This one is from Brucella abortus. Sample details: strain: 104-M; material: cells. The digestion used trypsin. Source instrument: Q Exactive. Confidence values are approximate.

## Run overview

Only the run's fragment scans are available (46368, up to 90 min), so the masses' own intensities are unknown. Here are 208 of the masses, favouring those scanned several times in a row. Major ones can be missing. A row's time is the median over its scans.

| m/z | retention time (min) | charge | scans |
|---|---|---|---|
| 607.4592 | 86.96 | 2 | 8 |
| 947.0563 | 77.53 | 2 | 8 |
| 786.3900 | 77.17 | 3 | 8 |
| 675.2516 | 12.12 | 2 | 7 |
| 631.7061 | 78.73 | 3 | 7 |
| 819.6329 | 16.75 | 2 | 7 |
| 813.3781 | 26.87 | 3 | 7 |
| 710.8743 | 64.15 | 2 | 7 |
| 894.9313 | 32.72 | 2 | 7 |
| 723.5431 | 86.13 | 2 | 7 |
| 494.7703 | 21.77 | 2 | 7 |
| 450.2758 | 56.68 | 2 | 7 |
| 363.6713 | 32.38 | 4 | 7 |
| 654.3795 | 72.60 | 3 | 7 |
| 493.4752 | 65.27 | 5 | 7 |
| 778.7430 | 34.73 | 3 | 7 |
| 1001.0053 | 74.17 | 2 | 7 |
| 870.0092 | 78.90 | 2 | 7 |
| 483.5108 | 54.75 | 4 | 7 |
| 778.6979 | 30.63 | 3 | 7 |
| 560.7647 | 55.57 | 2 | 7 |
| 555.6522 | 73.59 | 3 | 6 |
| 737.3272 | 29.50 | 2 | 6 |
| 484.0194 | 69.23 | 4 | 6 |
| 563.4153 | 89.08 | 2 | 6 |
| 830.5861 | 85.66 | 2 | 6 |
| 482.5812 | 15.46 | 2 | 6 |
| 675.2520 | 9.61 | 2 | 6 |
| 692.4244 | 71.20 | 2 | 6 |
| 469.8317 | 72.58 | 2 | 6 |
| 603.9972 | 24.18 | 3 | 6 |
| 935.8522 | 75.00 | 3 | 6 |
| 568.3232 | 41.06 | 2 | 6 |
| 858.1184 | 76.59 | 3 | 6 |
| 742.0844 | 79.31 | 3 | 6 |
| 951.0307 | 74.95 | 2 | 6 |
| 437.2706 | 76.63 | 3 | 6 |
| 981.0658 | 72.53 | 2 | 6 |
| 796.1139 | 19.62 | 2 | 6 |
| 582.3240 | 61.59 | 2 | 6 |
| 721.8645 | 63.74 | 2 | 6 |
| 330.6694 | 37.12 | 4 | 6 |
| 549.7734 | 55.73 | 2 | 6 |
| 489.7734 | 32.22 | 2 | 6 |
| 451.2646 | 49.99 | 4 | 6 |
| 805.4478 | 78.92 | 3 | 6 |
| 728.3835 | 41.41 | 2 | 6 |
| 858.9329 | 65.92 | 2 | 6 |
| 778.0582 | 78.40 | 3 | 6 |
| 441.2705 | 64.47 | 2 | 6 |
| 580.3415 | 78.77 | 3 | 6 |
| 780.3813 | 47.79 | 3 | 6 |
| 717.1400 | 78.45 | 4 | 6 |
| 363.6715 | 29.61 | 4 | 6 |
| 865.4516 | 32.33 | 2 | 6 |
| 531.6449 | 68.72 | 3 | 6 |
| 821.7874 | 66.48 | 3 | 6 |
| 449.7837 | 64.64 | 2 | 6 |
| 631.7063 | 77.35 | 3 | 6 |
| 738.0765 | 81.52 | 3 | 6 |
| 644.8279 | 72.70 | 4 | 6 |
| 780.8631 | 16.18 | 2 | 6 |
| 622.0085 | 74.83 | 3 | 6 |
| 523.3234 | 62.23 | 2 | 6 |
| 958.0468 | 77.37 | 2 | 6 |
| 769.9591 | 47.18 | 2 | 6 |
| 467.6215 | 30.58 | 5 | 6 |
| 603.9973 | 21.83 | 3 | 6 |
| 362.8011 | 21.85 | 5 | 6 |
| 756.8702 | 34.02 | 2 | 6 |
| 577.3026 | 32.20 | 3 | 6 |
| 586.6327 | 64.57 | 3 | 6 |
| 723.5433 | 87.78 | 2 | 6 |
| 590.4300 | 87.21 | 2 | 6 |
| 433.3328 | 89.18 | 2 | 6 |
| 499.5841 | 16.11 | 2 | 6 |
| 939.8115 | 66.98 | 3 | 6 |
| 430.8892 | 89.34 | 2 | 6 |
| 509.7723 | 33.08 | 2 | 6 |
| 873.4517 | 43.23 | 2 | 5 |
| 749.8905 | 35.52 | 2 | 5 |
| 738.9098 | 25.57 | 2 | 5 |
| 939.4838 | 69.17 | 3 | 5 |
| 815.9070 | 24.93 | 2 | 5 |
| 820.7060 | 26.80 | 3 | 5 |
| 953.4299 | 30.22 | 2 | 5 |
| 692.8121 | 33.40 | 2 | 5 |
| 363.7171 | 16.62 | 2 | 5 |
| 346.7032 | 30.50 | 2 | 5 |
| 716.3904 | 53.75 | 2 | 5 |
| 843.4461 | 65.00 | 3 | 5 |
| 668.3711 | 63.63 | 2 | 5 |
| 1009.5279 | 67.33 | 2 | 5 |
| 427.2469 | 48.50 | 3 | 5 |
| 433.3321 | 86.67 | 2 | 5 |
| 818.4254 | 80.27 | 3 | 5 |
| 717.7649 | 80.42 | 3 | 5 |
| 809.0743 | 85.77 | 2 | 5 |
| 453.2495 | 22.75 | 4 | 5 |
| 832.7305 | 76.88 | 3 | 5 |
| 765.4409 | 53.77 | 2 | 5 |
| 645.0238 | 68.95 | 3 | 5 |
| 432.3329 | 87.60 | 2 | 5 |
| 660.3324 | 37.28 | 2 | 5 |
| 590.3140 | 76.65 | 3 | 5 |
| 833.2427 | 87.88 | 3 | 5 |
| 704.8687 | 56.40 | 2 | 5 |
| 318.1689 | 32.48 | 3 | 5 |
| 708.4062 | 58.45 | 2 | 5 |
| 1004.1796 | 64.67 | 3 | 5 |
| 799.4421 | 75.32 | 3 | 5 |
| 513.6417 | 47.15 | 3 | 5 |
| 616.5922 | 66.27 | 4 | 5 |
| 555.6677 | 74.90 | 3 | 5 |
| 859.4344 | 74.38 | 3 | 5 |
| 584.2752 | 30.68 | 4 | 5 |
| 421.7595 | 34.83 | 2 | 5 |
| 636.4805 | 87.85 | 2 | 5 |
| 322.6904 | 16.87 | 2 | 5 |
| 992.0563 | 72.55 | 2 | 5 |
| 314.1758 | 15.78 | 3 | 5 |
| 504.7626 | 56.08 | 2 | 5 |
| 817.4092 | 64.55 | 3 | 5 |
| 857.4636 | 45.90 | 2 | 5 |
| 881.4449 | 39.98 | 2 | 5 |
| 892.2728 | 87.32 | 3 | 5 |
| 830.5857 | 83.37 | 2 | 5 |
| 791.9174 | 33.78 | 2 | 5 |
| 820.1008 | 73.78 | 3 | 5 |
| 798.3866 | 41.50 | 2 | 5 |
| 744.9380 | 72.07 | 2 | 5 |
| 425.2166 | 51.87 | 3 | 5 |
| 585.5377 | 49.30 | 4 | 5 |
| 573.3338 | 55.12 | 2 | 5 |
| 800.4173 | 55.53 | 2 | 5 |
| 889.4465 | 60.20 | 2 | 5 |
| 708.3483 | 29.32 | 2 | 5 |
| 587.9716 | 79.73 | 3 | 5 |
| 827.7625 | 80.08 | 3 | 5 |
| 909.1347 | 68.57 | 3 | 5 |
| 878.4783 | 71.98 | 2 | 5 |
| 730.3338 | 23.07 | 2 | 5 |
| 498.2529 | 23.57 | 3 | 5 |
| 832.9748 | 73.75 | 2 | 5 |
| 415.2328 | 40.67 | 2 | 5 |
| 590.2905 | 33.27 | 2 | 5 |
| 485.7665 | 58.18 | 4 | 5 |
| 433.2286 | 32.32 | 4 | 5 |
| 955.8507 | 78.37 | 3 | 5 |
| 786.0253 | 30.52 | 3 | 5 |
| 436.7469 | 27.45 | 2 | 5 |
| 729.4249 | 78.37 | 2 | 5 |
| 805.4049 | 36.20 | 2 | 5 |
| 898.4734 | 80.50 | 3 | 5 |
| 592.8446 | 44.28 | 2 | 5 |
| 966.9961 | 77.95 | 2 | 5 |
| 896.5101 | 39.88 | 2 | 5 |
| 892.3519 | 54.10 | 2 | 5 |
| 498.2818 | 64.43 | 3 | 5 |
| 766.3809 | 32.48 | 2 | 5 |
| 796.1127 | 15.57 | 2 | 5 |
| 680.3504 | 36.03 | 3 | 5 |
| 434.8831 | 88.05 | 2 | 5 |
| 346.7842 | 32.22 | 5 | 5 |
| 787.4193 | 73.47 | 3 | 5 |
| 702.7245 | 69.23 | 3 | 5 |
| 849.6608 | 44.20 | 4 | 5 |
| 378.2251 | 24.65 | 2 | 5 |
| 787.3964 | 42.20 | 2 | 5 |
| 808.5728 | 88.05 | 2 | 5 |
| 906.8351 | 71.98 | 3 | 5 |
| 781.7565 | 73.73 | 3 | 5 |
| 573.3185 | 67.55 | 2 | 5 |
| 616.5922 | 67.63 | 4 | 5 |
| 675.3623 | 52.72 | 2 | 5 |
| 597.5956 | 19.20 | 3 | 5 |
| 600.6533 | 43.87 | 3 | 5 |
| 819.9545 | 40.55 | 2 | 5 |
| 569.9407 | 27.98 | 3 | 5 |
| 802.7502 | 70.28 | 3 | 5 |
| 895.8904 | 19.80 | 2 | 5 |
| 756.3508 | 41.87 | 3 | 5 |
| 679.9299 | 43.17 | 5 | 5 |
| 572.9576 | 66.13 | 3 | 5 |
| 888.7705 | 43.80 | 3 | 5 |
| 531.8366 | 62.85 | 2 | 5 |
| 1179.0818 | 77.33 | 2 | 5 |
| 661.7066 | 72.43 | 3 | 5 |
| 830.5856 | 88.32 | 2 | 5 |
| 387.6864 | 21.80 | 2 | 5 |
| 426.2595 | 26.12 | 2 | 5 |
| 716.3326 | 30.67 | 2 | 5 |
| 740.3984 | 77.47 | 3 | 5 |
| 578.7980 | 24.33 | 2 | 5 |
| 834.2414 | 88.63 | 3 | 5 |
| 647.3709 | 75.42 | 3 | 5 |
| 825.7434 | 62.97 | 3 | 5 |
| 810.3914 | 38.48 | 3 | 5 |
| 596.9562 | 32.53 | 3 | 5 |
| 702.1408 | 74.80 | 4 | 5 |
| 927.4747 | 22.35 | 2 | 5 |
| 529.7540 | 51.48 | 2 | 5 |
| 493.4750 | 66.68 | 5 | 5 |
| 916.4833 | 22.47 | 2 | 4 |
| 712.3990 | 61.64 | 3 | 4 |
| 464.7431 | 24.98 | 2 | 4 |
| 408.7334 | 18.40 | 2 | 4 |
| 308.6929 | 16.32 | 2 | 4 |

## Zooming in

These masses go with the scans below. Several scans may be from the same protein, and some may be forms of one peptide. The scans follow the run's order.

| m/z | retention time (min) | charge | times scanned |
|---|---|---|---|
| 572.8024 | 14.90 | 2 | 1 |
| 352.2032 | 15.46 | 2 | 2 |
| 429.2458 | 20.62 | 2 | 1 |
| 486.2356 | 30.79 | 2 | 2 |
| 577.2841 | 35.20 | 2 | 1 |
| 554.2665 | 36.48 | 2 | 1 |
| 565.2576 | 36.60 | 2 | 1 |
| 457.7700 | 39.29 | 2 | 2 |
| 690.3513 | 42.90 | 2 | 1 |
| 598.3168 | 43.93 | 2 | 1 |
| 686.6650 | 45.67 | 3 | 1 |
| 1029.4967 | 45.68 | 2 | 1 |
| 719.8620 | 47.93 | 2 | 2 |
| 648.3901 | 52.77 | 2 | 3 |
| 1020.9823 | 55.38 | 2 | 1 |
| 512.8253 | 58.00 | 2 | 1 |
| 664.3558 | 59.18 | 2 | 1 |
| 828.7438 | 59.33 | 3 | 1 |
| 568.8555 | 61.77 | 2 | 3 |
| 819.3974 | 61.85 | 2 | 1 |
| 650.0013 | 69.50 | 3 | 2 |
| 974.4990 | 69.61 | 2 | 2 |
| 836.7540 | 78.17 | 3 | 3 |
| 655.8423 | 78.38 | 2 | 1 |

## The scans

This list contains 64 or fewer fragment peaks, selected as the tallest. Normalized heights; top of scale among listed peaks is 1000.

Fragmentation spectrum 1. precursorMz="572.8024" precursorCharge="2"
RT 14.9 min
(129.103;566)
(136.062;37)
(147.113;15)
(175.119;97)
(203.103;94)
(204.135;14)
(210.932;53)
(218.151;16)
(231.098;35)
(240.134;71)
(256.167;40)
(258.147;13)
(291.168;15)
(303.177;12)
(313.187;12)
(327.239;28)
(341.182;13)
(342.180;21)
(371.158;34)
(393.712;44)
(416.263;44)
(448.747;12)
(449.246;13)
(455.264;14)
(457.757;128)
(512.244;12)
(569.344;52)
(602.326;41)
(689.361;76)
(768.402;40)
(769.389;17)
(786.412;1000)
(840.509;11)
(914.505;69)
Proposed peptide: TEKPSGEIGAR
Estimated confidence: very high, 99%
Peak labels: 175.119 -> y1 | 303.177 -> y3 | 416.263 -> y4 | 602.326 -> y6 | 689.361 -> y7 | 786.412 -> y8 | 393.712 -> y8++ | 914.505 -> y9 | 457.757 -> y9++ | 231.098 -> b2 | 768.402 -> y8-H2O | 769.389 -> y8-NH3 | 448.747 -> y9-H2O++ | 449.246 -> y9-NH3++ | 341.182 -> b3-H2O | 203.103 -> a2 | 240.134 -> EK-H2O internal | 258.147 -> EK internal | 313.187 -> KPS internal | 371.158 -> PSGE internal

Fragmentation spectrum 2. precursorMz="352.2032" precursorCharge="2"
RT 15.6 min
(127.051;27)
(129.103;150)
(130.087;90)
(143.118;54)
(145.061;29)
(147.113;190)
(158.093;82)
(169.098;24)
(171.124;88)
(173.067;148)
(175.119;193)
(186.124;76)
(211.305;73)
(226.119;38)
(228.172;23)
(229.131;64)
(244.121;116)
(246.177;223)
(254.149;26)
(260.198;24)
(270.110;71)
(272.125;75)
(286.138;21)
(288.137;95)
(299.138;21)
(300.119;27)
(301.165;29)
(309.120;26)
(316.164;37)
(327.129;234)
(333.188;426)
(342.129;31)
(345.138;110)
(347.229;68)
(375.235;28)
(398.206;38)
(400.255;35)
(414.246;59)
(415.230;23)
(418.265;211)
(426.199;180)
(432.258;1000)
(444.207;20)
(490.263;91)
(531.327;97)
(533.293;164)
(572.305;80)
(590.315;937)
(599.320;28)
Proposed peptide: LGDATVK
Estimated confidence: very high, 99%
Peak labels: 147.113 -> y1 | 246.177 -> y2 | 347.229 -> y3 | 418.265 -> y4 | 533.293 -> y5 | 590.315 -> y6 | 286.138 -> b3 | 129.103 -> y1-H2O | 130.087 -> y1-NH3 | 228.172 -> y2-H2O | 400.255 -> y4-H2O | 572.305 -> y6-H2O | 143.118 -> a2 | 345.138 -> GDAT internal

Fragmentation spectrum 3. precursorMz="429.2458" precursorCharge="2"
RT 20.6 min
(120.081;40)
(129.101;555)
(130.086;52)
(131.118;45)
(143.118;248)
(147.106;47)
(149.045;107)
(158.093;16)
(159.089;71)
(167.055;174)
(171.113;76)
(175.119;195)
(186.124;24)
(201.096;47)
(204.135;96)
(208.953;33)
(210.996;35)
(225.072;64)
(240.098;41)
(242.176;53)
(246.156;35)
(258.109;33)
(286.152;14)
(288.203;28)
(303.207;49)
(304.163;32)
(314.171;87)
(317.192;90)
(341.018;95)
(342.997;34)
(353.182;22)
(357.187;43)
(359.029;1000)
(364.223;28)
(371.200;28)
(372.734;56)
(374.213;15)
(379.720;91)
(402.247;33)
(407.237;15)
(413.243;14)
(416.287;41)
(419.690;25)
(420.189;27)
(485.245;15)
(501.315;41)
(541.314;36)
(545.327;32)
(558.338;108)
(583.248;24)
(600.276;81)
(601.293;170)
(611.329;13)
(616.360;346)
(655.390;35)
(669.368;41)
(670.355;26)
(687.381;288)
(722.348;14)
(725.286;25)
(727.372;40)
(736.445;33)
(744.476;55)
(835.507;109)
Proposed peptide: AVEQLAAR
Estimated confidence: high, 85%
Peak labels: 175.119 -> y1 | 246.156 -> y2 | 317.192 -> y3 | 558.338 -> y5 | 687.381 -> y6 | 171.113 -> b2 | 158.093 -> y1-NH3 | 541.314 -> y5-NH3 | 669.368 -> y6-H2O | 670.355 -> y6-NH3 | 143.118 -> a2
Looks chimeric with: RAEQDAAGWKPAEER/4 at m/z 429.21, with 304.163 -> y2 | 357.187 -> b3 | 485.245 -> b4 | 600.276 -> b5 | 601.293 -> y5

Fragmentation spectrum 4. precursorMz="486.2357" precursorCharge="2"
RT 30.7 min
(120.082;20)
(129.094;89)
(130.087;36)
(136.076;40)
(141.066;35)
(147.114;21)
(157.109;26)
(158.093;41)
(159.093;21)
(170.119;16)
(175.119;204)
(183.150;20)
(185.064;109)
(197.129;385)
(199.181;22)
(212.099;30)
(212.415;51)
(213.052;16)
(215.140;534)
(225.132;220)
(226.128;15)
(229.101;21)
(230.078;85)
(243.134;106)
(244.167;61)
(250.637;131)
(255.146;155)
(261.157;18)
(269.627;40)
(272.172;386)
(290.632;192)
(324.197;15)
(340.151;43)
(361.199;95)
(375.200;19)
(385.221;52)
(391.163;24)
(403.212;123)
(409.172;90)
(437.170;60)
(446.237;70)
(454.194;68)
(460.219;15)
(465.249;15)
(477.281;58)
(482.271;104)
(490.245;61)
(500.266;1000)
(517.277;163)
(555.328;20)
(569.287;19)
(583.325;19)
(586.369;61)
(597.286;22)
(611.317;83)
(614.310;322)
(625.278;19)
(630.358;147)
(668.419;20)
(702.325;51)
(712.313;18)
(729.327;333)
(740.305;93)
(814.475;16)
Proposed peptide: ELDNPMPR
Estimated confidence: very high, 99%
Peak labels: 175.119 -> y1 | 272.172 -> y2 | 403.212 -> y3 | 500.266 -> y4 | 250.637 -> y4++ | 614.310 -> y5 | 243.134 -> b2 | 157.109 -> y1-H2O | 158.093 -> y1-NH3 | 255.146 -> y2-NH3 | 597.286 -> y5-NH3 | 712.313 -> y6-NH3 | 340.151 -> b3-H2O | 454.194 -> b4-H2O | 215.140 -> a2 | 229.101 -> PM internal | 230.078 -> DN internal

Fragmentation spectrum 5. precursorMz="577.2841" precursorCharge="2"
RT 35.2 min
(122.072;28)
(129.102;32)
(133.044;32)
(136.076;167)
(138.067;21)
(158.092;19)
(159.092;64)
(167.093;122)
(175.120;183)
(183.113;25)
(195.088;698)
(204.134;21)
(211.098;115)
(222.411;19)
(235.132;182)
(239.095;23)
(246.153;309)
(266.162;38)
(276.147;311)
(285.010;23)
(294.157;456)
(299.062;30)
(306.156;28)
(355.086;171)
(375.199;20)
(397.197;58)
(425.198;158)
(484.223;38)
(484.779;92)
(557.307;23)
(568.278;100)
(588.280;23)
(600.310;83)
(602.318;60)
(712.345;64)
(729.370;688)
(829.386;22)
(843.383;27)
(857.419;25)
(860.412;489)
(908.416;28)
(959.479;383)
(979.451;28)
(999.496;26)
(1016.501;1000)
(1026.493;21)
Proposed peptide: HGVMPAWEAR
Estimated confidence: very high, 99%
Peak labels: 175.120 -> y1 | 375.199 -> y3 | 729.370 -> y6 | 860.412 -> y7 | 959.479 -> y8 | 1016.501 -> y9 | 195.088 -> b2 | 294.157 -> b3 | 425.198 -> b4 | 908.416 -> b8 | 979.451 -> b9 | 158.092 -> y1-NH3 | 712.345 -> y6-NH3 | 843.383 -> y7-NH3 | 276.147 -> b3-H2O | 167.093 -> a2 | 266.162 -> a3 | 568.278 -> precursor-H2O++ | 484.223 -> PAWE internal | 159.092 -> immonium W

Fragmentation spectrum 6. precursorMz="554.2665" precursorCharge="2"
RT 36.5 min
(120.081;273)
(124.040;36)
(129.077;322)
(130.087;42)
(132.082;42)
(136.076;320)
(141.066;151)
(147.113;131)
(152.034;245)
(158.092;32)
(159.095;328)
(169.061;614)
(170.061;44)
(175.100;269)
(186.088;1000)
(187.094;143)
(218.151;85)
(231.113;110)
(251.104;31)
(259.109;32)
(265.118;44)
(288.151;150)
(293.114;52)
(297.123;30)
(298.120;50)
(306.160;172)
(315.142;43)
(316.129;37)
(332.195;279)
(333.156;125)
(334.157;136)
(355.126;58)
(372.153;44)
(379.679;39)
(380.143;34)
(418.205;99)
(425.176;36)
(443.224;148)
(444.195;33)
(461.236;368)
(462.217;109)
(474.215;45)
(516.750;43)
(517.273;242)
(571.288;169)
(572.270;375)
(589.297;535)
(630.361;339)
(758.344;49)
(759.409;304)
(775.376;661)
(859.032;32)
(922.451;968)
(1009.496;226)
Proposed peptide: GQFWQENAK
Estimated confidence: very high, 99%
Peak labels: 147.113 -> y1 | 218.151 -> y2 | 332.195 -> y3 | 461.236 -> y4 | 589.297 -> y5 | 775.376 -> y6 | 922.451 -> y7 | 186.088 -> b2 | 333.156 -> b3 | 130.087 -> y1-NH3 | 443.224 -> y4-H2O | 571.288 -> y5-H2O | 572.270 -> y5-NH3 | 758.344 -> y6-NH3 | 379.679 -> y6-NH3++ | 516.750 -> y8-H2O++ | 169.061 -> b2-NH3 | 316.129 -> b3-NH3 | 158.092 -> a2 | 306.160 -> FW-CO internal | 334.157 -> FW internal | 372.153 -> QEN internal | 462.217 -> QFW internal | 120.081 -> immonium F
Looks chimeric with: VSYEIVQDR/2 at m/z 554.79, with 418.205 -> y3 | 517.273 -> y4 | 630.361 -> y5 | 1009.496 -> y8

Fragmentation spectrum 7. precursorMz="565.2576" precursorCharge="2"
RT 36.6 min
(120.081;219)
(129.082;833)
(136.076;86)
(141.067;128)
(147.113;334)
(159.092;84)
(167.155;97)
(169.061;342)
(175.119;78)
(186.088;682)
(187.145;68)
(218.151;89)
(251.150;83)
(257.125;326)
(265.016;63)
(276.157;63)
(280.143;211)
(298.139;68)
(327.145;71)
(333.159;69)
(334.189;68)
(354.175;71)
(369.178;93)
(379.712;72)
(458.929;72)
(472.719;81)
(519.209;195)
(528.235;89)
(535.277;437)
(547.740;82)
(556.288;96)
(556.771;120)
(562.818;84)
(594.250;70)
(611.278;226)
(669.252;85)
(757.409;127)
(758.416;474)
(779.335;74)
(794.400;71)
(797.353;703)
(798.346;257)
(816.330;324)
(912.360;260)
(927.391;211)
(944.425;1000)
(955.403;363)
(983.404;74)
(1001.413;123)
Relative to scan 6, the neutral mass is about 21.98 Da heavier. Recurring here: scan 6's b2, b3, y1 and y2. Moved by the same mass: that scan's y5 to 611.278, y6 to 797.353, y7 to 944.425.
Proposed peptide: GQFWQENAK with a sodium ion in place of a proton (+21.982 Da) (unlocalised)
Estimated confidence: high, 90%
Peak labels: 147.113 -> y1 | 218.151 -> y2 | 611.278 -> y5 | 797.353 -> y6 | 944.425 -> y7 | 472.719 -> y7++ | 186.088 -> b2 | 333.159 -> b3 | 912.360 -> b7 | 983.404 -> b8 | 594.250 -> y5-NH3 | 779.335 -> y6-H2O | 927.391 -> y7-NH3 | 528.235 -> y8-NH3++ | 169.061 -> b2-NH3 | 955.403 -> a8 | 120.081 -> immonium F | 159.092 -> immonium W

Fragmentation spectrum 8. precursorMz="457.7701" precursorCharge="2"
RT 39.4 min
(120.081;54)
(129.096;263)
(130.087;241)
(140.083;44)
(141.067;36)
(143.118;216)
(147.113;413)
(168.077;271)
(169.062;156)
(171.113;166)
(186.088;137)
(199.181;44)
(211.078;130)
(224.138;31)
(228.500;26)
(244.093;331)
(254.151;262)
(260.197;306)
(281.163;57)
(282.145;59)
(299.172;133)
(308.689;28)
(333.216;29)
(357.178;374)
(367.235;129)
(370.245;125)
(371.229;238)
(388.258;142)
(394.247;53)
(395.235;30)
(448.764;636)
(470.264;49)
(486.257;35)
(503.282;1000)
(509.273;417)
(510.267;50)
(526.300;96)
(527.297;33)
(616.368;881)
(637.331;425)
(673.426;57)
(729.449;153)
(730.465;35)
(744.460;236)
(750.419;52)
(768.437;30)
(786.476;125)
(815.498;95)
Proposed peptide: QGIIDQIK
Estimated confidence: very high, 99%
Peak labels: 147.113 -> y1 | 260.197 -> y2 | 388.258 -> y3 | 503.282 -> y4 | 616.368 -> y5 | 308.689 -> y5++ | 729.449 -> y6 | 786.476 -> y7 | 186.088 -> b2 | 299.172 -> b3 | 768.437 -> b7 | 130.087 -> y1-NH3 | 370.245 -> y3-H2O | 371.229 -> y3-NH3 | 486.257 -> y4-NH3 | 168.077 -> b2-H2O | 169.062 -> b2-NH3 | 281.163 -> b3-H2O | 282.145 -> b3-NH3 | 394.247 -> b4-H2O | 395.235 -> b4-NH3 | 509.273 -> b5-H2O | 637.331 -> b6-H2O | 750.419 -> b7-H2O | 448.764 -> precursor-H2O++ | 244.093 -> DQ internal | 357.178 -> IDQ internal | 470.264 -> IIDQ internal
Looks chimeric with: VAAGLGLSVK/2 at m/z 457.79, with 171.113 -> b2 | 333.216 -> y3 | 673.426 -> y7 | 744.460 -> y8 | 815.498 -> y9

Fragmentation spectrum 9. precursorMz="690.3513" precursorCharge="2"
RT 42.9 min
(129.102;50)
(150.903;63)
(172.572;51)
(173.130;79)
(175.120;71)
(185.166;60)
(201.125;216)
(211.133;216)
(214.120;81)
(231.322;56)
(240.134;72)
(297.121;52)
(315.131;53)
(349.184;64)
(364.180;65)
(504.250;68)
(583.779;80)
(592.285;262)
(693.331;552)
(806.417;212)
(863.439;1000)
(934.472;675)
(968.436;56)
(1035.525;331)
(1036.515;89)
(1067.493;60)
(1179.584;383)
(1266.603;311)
Proposed peptide: ISGSTAGLTGWSSR
Estimated confidence: very high, 99%
Peak labels: 175.120 -> y1 | 349.184 -> y3 | 592.285 -> y5 | 693.331 -> y6 | 806.417 -> y7 | 863.439 -> y8 | 934.472 -> y9 | 1035.525 -> y10 | 1179.584 -> y12 | 1266.603 -> y13 | 201.125 -> b2 | 240.134 -> b3-H2O | 173.130 -> a2

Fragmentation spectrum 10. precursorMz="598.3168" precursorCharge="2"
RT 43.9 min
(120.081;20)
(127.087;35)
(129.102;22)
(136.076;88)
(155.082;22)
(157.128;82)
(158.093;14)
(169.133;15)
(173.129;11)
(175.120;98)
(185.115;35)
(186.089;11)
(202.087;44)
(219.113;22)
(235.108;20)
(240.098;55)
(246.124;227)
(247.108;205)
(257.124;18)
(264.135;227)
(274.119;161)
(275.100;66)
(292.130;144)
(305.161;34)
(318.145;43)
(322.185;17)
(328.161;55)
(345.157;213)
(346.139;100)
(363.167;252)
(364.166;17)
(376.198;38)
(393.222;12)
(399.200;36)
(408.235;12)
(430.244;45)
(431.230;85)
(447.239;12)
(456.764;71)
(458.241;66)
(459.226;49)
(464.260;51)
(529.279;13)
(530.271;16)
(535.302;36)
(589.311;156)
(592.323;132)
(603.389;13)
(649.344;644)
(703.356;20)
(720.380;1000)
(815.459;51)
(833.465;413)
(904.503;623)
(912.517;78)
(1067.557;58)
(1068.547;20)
Proposed peptide: QYAIAGGAAAFR
Estimated confidence: very high, 99%
Peak labels: 175.120 -> y1 | 322.185 -> y2 | 393.222 -> y3 | 464.260 -> y4 | 535.302 -> y5 | 592.323 -> y6 | 649.344 -> y7 | 720.380 -> y8 | 833.465 -> y9 | 904.503 -> y10 | 1067.557 -> y11 | 292.130 -> b2 | 363.167 -> b3 | 158.093 -> y1-NH3 | 305.161 -> y2-NH3 | 376.198 -> y3-NH3 | 447.239 -> y4-NH3 | 703.356 -> y8-NH3 | 274.119 -> b2-H2O | 275.100 -> b2-NH3 | 345.157 -> b3-H2O | 346.139 -> b3-NH3 | 458.241 -> b4-H2O | 459.226 -> b4-NH3 | 529.279 -> b5-H2O | 264.135 -> a2 | 589.311 -> precursor-H2O++ | 186.089 -> AGG internal | 219.113 -> AF internal | 235.108 -> YA internal | 257.124 -> AGGA internal | 120.081 -> immonium F | 136.076 -> immonium Y

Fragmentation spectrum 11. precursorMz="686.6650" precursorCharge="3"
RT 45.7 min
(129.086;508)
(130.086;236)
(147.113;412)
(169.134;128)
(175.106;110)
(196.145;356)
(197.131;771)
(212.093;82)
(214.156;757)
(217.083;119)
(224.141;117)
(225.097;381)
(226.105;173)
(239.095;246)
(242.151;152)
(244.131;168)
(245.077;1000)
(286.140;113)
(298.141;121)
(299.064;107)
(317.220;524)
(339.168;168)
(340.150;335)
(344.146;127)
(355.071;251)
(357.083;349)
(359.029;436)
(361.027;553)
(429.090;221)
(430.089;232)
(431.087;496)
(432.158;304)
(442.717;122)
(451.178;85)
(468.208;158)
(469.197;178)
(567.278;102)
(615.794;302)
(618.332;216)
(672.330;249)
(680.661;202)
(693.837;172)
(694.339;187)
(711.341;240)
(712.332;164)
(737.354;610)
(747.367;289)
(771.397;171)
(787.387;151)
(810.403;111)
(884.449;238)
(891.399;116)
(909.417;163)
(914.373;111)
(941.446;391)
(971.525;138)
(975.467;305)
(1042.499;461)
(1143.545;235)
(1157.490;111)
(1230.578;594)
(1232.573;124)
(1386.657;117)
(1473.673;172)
Proposed peptide: QIDEVSGVSTTGHEWDGIK
Estimated confidence: very high, 99%
Peak labels: 147.113 -> y1 | 317.220 -> y3 | 618.332 -> y5 | 747.367 -> y6 | 442.717 -> y7++ | 941.446 -> y8 | 1042.499 -> y9 | 1143.545 -> y10 | 1230.578 -> y11 | 615.794 -> y11++ | 1386.657 -> y13 | 693.837 -> y13++ | 737.354 -> y14++ | 242.151 -> b2 | 672.330 -> b6 | 130.086 -> y1-NH3 | 224.141 -> b2-H2O | 339.168 -> b3-H2O | 340.150 -> b3-NH3 | 468.208 -> b4-H2O | 469.197 -> b4-NH3 | 567.278 -> b5-H2O | 711.341 -> b7-H2O | 810.403 -> b8-H2O | 214.156 -> a2 | 680.661 -> precursor-H2O+++ | 217.083 -> DE-CO internal | 244.131 -> VSG internal | 245.077 -> DE internal | 286.140 -> DGI internal | 344.146 -> DEV internal | 694.339 -> y13++ M+1

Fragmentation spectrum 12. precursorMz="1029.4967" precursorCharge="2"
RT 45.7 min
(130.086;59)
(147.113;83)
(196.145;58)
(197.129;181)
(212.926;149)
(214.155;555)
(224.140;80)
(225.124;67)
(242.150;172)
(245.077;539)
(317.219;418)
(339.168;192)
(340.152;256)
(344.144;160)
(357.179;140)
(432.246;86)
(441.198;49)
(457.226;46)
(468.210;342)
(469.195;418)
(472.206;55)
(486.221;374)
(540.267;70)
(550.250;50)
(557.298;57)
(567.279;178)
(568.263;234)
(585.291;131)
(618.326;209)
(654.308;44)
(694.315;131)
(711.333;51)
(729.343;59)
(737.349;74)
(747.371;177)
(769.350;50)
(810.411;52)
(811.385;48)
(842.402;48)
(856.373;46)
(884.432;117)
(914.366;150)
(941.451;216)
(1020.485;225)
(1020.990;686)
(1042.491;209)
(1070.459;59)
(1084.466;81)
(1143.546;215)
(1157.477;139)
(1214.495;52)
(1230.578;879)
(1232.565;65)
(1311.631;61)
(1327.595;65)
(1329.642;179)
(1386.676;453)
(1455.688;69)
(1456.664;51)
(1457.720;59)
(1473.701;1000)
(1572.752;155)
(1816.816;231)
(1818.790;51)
Same neutral mass as scan 11, at another charge and at about the same time. Recurring here: that scan's y5, y6, y8, y9, y10, y11, y13 and y14++.
Proposed peptide: QIDEVSGVSTTGHEWDGIK
Estimated confidence: very high, 99%
Peak labels: 147.113 -> y1 | 317.219 -> y3 | 432.246 -> y4 | 618.326 -> y5 | 747.371 -> y6 | 884.432 -> y7 | 941.451 -> y8 | 1042.491 -> y9 | 1143.546 -> y10 | 1230.578 -> y11 | 1329.642 -> y12 | 1386.676 -> y13 | 1473.701 -> y14 | 737.349 -> y14++ | 1572.752 -> y15 | 242.150 -> b2 | 357.179 -> b3 | 486.221 -> b4 | 585.291 -> b5 | 729.343 -> b7 | 1311.631 -> b13 | 130.086 -> y1-NH3 | 1455.688 -> y14-H2O | 1456.664 -> y14-NH3 | 842.402 -> y16-H2O++ | 224.140 -> b2-H2O | 225.124 -> b2-NH3 | 339.168 -> b3-H2O | 340.152 -> b3-NH3 | 468.210 -> b4-H2O | 469.195 -> b4-NH3 | 567.279 -> b5-H2O | 568.263 -> b5-NH3 | 654.308 -> b6-H2O | 711.333 -> b7-H2O | 810.411 -> b8-H2O | 811.385 -> b8-NH3 | 214.155 -> a2 | 557.298 -> a5 | 1020.485 -> precursor-H2O++ | 1020.990 -> precursor-NH3++ | 245.077 -> DE internal | 344.144 -> DEV internal

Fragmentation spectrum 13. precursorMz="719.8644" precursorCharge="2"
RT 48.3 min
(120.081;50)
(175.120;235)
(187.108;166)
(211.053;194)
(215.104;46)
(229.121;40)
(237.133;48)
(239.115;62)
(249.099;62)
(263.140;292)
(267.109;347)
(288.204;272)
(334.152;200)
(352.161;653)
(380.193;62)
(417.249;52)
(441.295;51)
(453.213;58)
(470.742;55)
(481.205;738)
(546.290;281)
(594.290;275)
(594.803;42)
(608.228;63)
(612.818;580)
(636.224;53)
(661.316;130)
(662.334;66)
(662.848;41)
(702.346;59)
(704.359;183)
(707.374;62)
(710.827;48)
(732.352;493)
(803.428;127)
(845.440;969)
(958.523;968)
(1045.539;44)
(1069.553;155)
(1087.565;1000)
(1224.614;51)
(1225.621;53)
Proposed peptide: DVHEILADEELR
Estimated confidence: very high, 99%
Peak labels: 175.120 -> y1 | 288.204 -> y2 | 417.249 -> y3 | 546.290 -> y4 | 661.316 -> y5 | 732.352 -> y6 | 845.440 -> y7 | 958.523 -> y8 | 1087.565 -> y9 | 612.818 -> y10++ | 215.104 -> b2 | 352.161 -> b3 | 481.205 -> b4 | 594.290 -> b5 | 707.374 -> b6 | 1069.553 -> y9-H2O | 334.152 -> b3-H2O | 187.108 -> a2 | 453.213 -> a4 | 237.133 -> VH internal | 239.115 -> HE-CO internal | 249.099 -> HE-H2O internal | 267.109 -> HE internal | 380.193 -> HEI internal

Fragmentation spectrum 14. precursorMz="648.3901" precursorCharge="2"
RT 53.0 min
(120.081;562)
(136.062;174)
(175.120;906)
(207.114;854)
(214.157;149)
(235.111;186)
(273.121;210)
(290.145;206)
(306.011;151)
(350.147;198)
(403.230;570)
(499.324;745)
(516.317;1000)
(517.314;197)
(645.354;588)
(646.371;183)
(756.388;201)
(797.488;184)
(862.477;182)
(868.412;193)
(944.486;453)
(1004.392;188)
Proposed peptide: unknown

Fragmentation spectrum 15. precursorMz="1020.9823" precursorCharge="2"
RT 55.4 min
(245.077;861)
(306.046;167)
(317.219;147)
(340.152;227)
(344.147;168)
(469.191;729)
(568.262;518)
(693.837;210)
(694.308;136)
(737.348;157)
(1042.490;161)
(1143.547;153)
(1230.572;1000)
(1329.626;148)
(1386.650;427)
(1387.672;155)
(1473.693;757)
Relative to scan 11, the neutral mass is about 17.02 Da lighter. Recurring here: scan 11's y3, y9, y10, y11, y13, y13++ and y14++.
Proposed peptide: (pyro)-QIDEVSGVSTTGHEWDGIK
Estimated confidence: very high, 99%
Peak labels: 317.219 -> y3 | 1042.490 -> y9 | 1143.547 -> y10 | 1230.572 -> y11 | 1329.626 -> y12 | 1386.650 -> y13 | 693.837 -> y13++ | 1473.693 -> y14 | 737.348 -> y14++ | 340.152 -> b3 | 469.191 -> b4 | 568.262 -> b5 | 694.308 -> b7-H2O | 245.077 -> DE internal | 344.147 -> DEV internal

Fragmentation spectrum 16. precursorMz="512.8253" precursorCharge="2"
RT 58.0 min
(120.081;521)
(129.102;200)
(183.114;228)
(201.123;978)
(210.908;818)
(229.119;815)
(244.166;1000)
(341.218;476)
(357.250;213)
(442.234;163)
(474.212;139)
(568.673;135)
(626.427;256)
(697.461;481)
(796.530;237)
Proposed peptide: LDVAGVILPK
Estimated confidence: very high, 99%
Peak labels: 244.166 -> y2 | 357.250 -> y3 | 626.427 -> y6 | 697.461 -> y7 | 796.530 -> y8 | 229.119 -> b2 | 129.102 -> y1-H2O | 201.123 -> a2 | 341.218 -> AGVI internal

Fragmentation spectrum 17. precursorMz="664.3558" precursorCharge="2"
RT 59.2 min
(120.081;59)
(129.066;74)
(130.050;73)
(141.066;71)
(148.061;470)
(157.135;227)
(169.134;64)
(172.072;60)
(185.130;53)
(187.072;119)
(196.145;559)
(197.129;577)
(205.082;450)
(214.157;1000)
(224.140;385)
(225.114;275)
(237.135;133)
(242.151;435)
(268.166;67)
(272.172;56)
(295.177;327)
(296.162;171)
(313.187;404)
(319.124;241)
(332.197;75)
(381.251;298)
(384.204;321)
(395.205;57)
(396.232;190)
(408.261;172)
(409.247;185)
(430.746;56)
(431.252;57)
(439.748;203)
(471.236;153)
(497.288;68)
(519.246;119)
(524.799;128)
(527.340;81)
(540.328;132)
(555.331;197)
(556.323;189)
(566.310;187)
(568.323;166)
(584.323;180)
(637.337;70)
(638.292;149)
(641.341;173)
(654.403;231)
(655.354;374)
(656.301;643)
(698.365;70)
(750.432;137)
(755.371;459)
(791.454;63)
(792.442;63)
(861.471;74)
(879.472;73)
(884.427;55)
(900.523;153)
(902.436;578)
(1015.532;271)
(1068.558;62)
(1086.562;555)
Proposed peptide: QLAIFVHSLGGGE
Estimated confidence: very high, 99%
Peak labels: 148.061 -> y1 | 205.082 -> y2 | 319.124 -> y4 | 519.246 -> y6 | 656.301 -> y7 | 755.371 -> y8 | 902.436 -> y9 | 1015.532 -> y10 | 1086.562 -> y11 | 242.151 -> b2 | 313.187 -> b3 | 130.050 -> y1-H2O | 187.072 -> y2-H2O | 638.292 -> y7-H2O | 884.427 -> y9-H2O | 1068.558 -> y11-H2O | 224.140 -> b2-H2O | 295.177 -> b3-H2O | 296.162 -> b3-NH3 | 408.261 -> b4-H2O | 409.247 -> b4-NH3 | 555.331 -> b5-H2O | 654.403 -> b6-H2O | 791.454 -> b7-H2O | 792.442 -> b7-NH3 | 396.232 -> b7-H2O++ | 879.472 -> b8-NH3 | 439.748 -> b8-H2O++ | 524.799 -> b10-H2O++ | 214.157 -> a2 | 655.354 -> precursor-H2O++ | 157.135 -> LA-CO internal | 172.072 -> GGG internal | 185.130 -> LA internal | 237.135 -> VH internal | 332.197 -> AIF internal | 384.204 -> FVH internal | 395.205 -> HSLG internal | 471.236 -> FVHS internal | 497.288 -> IFVH internal | 120.081 -> immonium F

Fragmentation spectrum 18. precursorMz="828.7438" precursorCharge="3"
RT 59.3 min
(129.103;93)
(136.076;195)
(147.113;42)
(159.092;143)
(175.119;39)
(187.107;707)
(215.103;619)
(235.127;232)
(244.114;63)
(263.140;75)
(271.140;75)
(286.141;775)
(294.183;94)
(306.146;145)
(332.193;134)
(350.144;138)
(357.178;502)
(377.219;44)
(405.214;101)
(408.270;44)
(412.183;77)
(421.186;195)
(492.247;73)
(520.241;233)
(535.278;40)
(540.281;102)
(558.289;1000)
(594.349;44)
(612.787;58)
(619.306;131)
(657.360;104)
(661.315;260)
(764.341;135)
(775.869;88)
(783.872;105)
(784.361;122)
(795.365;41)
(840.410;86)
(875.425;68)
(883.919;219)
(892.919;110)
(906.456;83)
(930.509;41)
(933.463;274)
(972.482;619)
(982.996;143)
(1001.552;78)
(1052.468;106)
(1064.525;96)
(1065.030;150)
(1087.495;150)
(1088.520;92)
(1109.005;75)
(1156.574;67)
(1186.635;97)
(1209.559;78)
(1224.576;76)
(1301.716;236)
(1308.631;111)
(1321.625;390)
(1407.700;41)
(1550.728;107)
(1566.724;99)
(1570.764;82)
Proposed peptide: DVAAYVVSLSGTPHDPSMVPEGQK
Estimated confidence: very high, 99%
Peak labels: 147.113 -> y1 | 332.193 -> y3 | 558.289 -> y5 | 657.360 -> y6 | 875.425 -> y8 | 972.482 -> y9 | 1224.576 -> y11 | 612.787 -> y11++ | 1321.625 -> y12 | 661.315 -> y12++ | 1566.724 -> y15 | 783.872 -> y15++ | 840.410 -> y16++ | 883.919 -> y17++ | 933.463 -> y18++ | 982.996 -> y19++ | 1064.525 -> y20++ | 215.103 -> b2 | 286.141 -> b3 | 357.178 -> b4 | 520.241 -> b5 | 619.306 -> b6 | 129.103 -> y1-H2O | 540.281 -> y5-H2O | 187.107 -> a2 | 492.247 -> a5 | 263.140 -> YV internal | 306.146 -> AAY internal | 350.144 -> PHD internal | 405.214 -> VAAY internal | 412.183 -> PEGQ internal | 136.076 -> immonium Y | 1065.030 -> y20++ M+1

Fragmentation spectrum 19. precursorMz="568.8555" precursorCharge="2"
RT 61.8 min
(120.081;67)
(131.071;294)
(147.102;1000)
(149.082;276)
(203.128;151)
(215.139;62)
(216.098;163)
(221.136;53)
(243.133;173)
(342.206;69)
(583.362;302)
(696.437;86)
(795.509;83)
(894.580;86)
Proposed peptide: LEVVLPTLPR
Estimated confidence: high, 90%
Peak labels: 583.362 -> y5 | 696.437 -> y6 | 795.509 -> y7 | 894.580 -> y8 | 243.133 -> b2 | 342.206 -> b3 | 215.139 -> a2

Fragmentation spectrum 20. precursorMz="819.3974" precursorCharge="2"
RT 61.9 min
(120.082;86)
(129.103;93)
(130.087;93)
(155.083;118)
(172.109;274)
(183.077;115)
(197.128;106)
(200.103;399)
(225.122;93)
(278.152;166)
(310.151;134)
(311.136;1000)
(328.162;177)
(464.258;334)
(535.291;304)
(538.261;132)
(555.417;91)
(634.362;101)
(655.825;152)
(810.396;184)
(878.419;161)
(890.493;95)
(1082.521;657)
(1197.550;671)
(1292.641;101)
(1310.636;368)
Proposed peptide: QAQLDGFDEVASVMK
Estimated confidence: very high, 99%
Peak labels: 278.152 -> y2 | 464.258 -> y4 | 535.291 -> y5 | 634.362 -> y6 | 878.419 -> y8 | 1082.521 -> y10 | 1197.550 -> y11 | 1310.636 -> y12 | 655.825 -> y12++ | 200.103 -> b2 | 328.162 -> b3 | 129.103 -> y1-H2O | 130.087 -> y1-NH3 | 1292.641 -> y12-H2O | 183.077 -> b2-NH3 | 310.151 -> b3-H2O | 311.136 -> b3-NH3 | 538.261 -> b5-H2O | 172.109 -> a2 | 810.396 -> precursor-H2O++ | 120.082 -> immonium F

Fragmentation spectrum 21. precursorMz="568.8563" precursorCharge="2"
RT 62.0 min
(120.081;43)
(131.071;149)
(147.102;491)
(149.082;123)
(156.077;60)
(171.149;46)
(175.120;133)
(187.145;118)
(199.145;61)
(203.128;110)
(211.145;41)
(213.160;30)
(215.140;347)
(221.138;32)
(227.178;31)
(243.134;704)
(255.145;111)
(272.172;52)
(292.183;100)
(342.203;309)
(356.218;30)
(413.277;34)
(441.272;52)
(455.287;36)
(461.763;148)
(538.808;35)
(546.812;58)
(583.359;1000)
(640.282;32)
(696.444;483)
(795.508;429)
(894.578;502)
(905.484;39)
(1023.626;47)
Same precursor as scan 19 and at about the same time. Recurring here: that scan's b2, b3, y5, y6, y7 and y8.
Proposed peptide: LEVVLPTLPR
Estimated confidence: very high, 99%
Peak labels: 175.120 -> y1 | 272.172 -> y2 | 583.359 -> y5 | 292.183 -> y5++ | 696.444 -> y6 | 795.508 -> y7 | 894.578 -> y8 | 1023.626 -> y9 | 243.134 -> b2 | 342.203 -> b3 | 441.272 -> b4 | 255.145 -> y2-NH3 | 215.140 -> a2 | 413.277 -> a4 | 171.149 -> VV-CO internal | 199.145 -> VV internal | 211.145 -> LP internal | 213.160 -> VL internal

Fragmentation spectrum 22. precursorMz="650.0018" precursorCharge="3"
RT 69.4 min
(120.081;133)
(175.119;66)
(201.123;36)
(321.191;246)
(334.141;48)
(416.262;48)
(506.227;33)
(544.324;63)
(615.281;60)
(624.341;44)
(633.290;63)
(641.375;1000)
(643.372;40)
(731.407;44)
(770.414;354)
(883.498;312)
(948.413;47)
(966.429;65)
Proposed peptide: LSEMTAFADVLEPQQIR
Estimated confidence: very high, 99%
Peak labels: 175.119 -> y1 | 416.262 -> y3 | 544.324 -> y4 | 641.375 -> y5 | 321.191 -> y5++ | 770.414 -> y6 | 883.498 -> y7 | 201.123 -> b2 | 633.290 -> b6 | 966.429 -> b9 | 624.341 -> y5-NH3 | 615.281 -> b6-H2O | 948.413 -> b9-H2O | 334.141 -> FAD internal | 120.081 -> immonium F

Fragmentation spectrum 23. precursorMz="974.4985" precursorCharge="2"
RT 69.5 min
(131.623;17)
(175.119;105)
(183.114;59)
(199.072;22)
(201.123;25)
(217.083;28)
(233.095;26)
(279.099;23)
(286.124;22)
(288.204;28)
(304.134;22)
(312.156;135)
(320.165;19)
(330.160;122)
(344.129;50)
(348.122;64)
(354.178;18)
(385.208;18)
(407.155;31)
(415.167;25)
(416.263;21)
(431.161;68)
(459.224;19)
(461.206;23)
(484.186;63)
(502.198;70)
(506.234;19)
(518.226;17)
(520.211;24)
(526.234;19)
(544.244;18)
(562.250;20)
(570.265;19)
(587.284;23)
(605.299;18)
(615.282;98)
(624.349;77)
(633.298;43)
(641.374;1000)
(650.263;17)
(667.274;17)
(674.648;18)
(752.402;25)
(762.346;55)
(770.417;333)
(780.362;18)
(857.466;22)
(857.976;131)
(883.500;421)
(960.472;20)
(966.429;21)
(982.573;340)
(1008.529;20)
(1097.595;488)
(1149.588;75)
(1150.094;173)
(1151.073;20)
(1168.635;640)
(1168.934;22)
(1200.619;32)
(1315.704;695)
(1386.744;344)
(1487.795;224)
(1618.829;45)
Same neutral mass as scan 22, in a different charge state and at about the same time. Recurring here: that scan's b2, b6, b9, y1, y3, y5, y6 and y7.
Proposed peptide: LSEMTAFADVLEPQQIR
Estimated confidence: very high, 99%
Peak labels: 175.119 -> y1 | 288.204 -> y2 | 416.263 -> y3 | 641.374 -> y5 | 770.417 -> y6 | 883.500 -> y7 | 982.573 -> y8 | 1097.595 -> y9 | 1168.635 -> y10 | 1315.704 -> y11 | 1386.744 -> y12 | 1487.795 -> y13 | 1618.829 -> y14 | 201.123 -> b2 | 461.206 -> b4 | 562.250 -> b5 | 633.298 -> b6 | 780.362 -> b7 | 966.429 -> b9 | 624.349 -> y5-NH3 | 752.402 -> y6-H2O | 183.114 -> b2-H2O | 312.156 -> b3-H2O | 544.244 -> b5-H2O | 615.282 -> b6-H2O | 762.346 -> b7-H2O | 605.299 -> a6 | 199.072 -> SE-H2O internal | 217.083 -> SE internal | 233.095 -> MT internal | 286.124 -> MTA-H2O internal | 304.134 -> MTA internal | 348.122 -> SEM internal | 354.178 -> PQQ internal

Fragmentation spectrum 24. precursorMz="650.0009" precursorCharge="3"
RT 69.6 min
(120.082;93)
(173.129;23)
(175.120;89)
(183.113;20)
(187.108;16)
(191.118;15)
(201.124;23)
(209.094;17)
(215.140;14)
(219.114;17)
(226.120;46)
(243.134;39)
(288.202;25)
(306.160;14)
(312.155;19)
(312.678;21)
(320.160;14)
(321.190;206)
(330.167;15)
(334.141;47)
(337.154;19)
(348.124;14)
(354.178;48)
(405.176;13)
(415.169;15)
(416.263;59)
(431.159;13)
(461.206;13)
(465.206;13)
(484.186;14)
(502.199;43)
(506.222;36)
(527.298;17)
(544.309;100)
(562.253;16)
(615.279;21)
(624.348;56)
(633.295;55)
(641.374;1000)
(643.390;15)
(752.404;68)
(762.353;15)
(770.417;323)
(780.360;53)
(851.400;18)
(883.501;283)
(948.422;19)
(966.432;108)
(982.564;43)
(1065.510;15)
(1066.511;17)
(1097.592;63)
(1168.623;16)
Same neutral mass as scan 23, at another charge and at about the same time. The peaks in common include scan 23's y2, y3, y5, y6, y7, y8, y9 and y10.
Proposed peptide: LSEMTAFADVLEPQQIR
Estimated confidence: very high, 99%
Peak labels: 175.120 -> y1 | 288.202 -> y2 | 416.263 -> y3 | 641.374 -> y5 | 321.190 -> y5++ | 770.417 -> y6 | 883.501 -> y7 | 982.564 -> y8 | 1097.592 -> y9 | 1168.623 -> y10 | 201.124 -> b2 | 330.167 -> b3 | 461.206 -> b4 | 562.253 -> b5 | 633.295 -> b6 | 780.360 -> b7 | 851.400 -> b8 | 966.432 -> b9 | 1065.510 -> b10 | 527.298 -> y4-NH3 | 624.348 -> y5-NH3 | 312.678 -> y5-NH3++ | 752.404 -> y6-H2O | 183.113 -> b2-H2O | 312.155 -> b3-H2O | 615.279 -> b6-H2O | 762.353 -> b7-H2O | 948.422 -> b9-H2O | 173.129 -> a2 | 191.118 -> AF-CO internal | 215.140 -> LE-CO internal | 219.114 -> AF internal | 226.120 -> PQ internal | 243.134 -> LE internal | 320.160 -> TAF internal | 334.141 -> FAD internal | 348.124 -> SEM internal | 354.178 -> PQQ internal | 405.176 -> AFAD internal | 120.082 -> immonium F | 1066.511 -> b10 M+1

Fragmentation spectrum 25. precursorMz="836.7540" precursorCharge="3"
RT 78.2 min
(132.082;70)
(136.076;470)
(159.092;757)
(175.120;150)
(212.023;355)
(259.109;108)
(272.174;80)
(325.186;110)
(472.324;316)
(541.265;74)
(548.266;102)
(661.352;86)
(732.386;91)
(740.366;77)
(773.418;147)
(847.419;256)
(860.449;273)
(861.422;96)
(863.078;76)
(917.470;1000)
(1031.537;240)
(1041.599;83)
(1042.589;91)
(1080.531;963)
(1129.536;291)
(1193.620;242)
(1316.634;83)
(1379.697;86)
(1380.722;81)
Proposed peptide: EFGAPNLTDAIWLYGSGEDAIIR
Estimated confidence: high, 90%
Peak labels: 175.120 -> y1 | 472.324 -> y4 | 773.418 -> y7 | 860.449 -> y8 | 917.470 -> y9 | 1080.531 -> y10 | 1193.620 -> y11 | 1379.697 -> y12 | 259.109 -> b2-H2O | 325.186 -> PNL internal | 541.265 -> PNLTD internal | 136.076 -> immonium Y | 159.092 -> immonium W

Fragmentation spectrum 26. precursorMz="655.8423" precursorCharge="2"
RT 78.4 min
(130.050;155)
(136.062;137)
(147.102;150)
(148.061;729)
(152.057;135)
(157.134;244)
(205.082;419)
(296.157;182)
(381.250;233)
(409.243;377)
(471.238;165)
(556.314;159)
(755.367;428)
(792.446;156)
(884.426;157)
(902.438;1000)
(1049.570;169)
Compared with scan 17, the neutral mass is about 17.03 Da lighter. Shared peaks include that scan's y1, y2, y8 and y9. Shifted by that mass: that scan's b3 to 296.157.
Proposed peptide: (pyro)-QLAIFVHSLGGGE
Estimated confidence: very high, 99%
Peak labels: 148.061 -> y1 | 205.082 -> y2 | 755.367 -> y8 | 902.438 -> y9 | 296.157 -> b3 | 409.243 -> b4 | 556.314 -> b5 | 792.446 -> b7 | 1049.570 -> b10 | 130.050 -> y1-H2O | 884.426 -> y9-H2O | 381.250 -> a4 | 471.238 -> FVHS internal

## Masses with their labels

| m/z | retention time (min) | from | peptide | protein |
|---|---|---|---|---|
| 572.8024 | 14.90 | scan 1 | TEKPSGEIGAR | lpxB |
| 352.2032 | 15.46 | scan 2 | LGDATVK | ccoP |
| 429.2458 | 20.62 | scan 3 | AVEQLAAR | lpxB |
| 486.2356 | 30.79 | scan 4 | ELDNPMPR | ccoP |
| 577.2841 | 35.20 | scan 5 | HGVMPAWEAR | ccoP |
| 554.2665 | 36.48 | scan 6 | GQFWQENAK | ccoP |
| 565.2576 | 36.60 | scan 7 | GQFWQENAK with a sodium ion in place of a proton (+21.982 Da) (unlocalised) | ccoP |
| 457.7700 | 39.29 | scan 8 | QGIIDQIK | ccoP |
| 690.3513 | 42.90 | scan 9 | ISGSTAGLTGWSSR | ccoP |
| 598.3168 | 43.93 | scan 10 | QYAIAGGAAAFR | ccoP |
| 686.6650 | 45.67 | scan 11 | QIDEVSGVSTTGHEWDGIK | ccoP |
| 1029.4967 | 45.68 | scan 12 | QIDEVSGVSTTGHEWDGIK | ccoP |
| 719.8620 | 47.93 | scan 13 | DVHEILADEELR | ccoP |
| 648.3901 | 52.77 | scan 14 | unlabelled | - |
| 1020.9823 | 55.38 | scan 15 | (pyro)-QIDEVSGVSTTGHEWDGIK | ccoP |
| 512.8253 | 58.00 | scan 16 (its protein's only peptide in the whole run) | LDVAGVILPK | Hypothetical citrate lyase, beta subunit (Q579S7) (rests on one peptide) |
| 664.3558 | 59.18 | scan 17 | QLAIFVHSLGGGE | ccoP |
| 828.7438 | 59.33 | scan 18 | DVAAYVVSLSGTPHDPSMVPEGQK | ccoP |
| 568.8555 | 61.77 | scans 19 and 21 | LEVVLPTLPR | lpxB |
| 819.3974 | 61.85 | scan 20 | QAQLDGFDEVASVMK | lpxB |
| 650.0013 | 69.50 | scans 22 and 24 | LSEMTAFADVLEPQQIR | ccoP |
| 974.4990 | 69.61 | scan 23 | LSEMTAFADVLEPQQIR | ccoP |
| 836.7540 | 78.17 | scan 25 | EFGAPNLTDAIWLYGSGEDAIIR | ccoP |
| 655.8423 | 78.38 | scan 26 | (pyro)-QLAIFVHSLGGGE | ccoP |

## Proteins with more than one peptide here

- Scans 1, 3, 19, 20 and 21: 4 peptides of Lipid-A-disaccharide synthase (lpxB, Q57CZ0). These scans cover residues 222-229, 233-242 and 358-383 of its 395 residues.
- Scans 2, 4, 5, 6, 7, 8, 9, 10, 11, 12, 13, 15, 17, 18, 22, 23, 24, 25 and 26: 13 peptides of Cbb3-type cytochrome c oxidase subunit (ccoP, Q57F00). These scans cover residues 5-31, 57-79, 85-92, 95-118, 170-210, 229-251 and 258-287 of its 287 residues.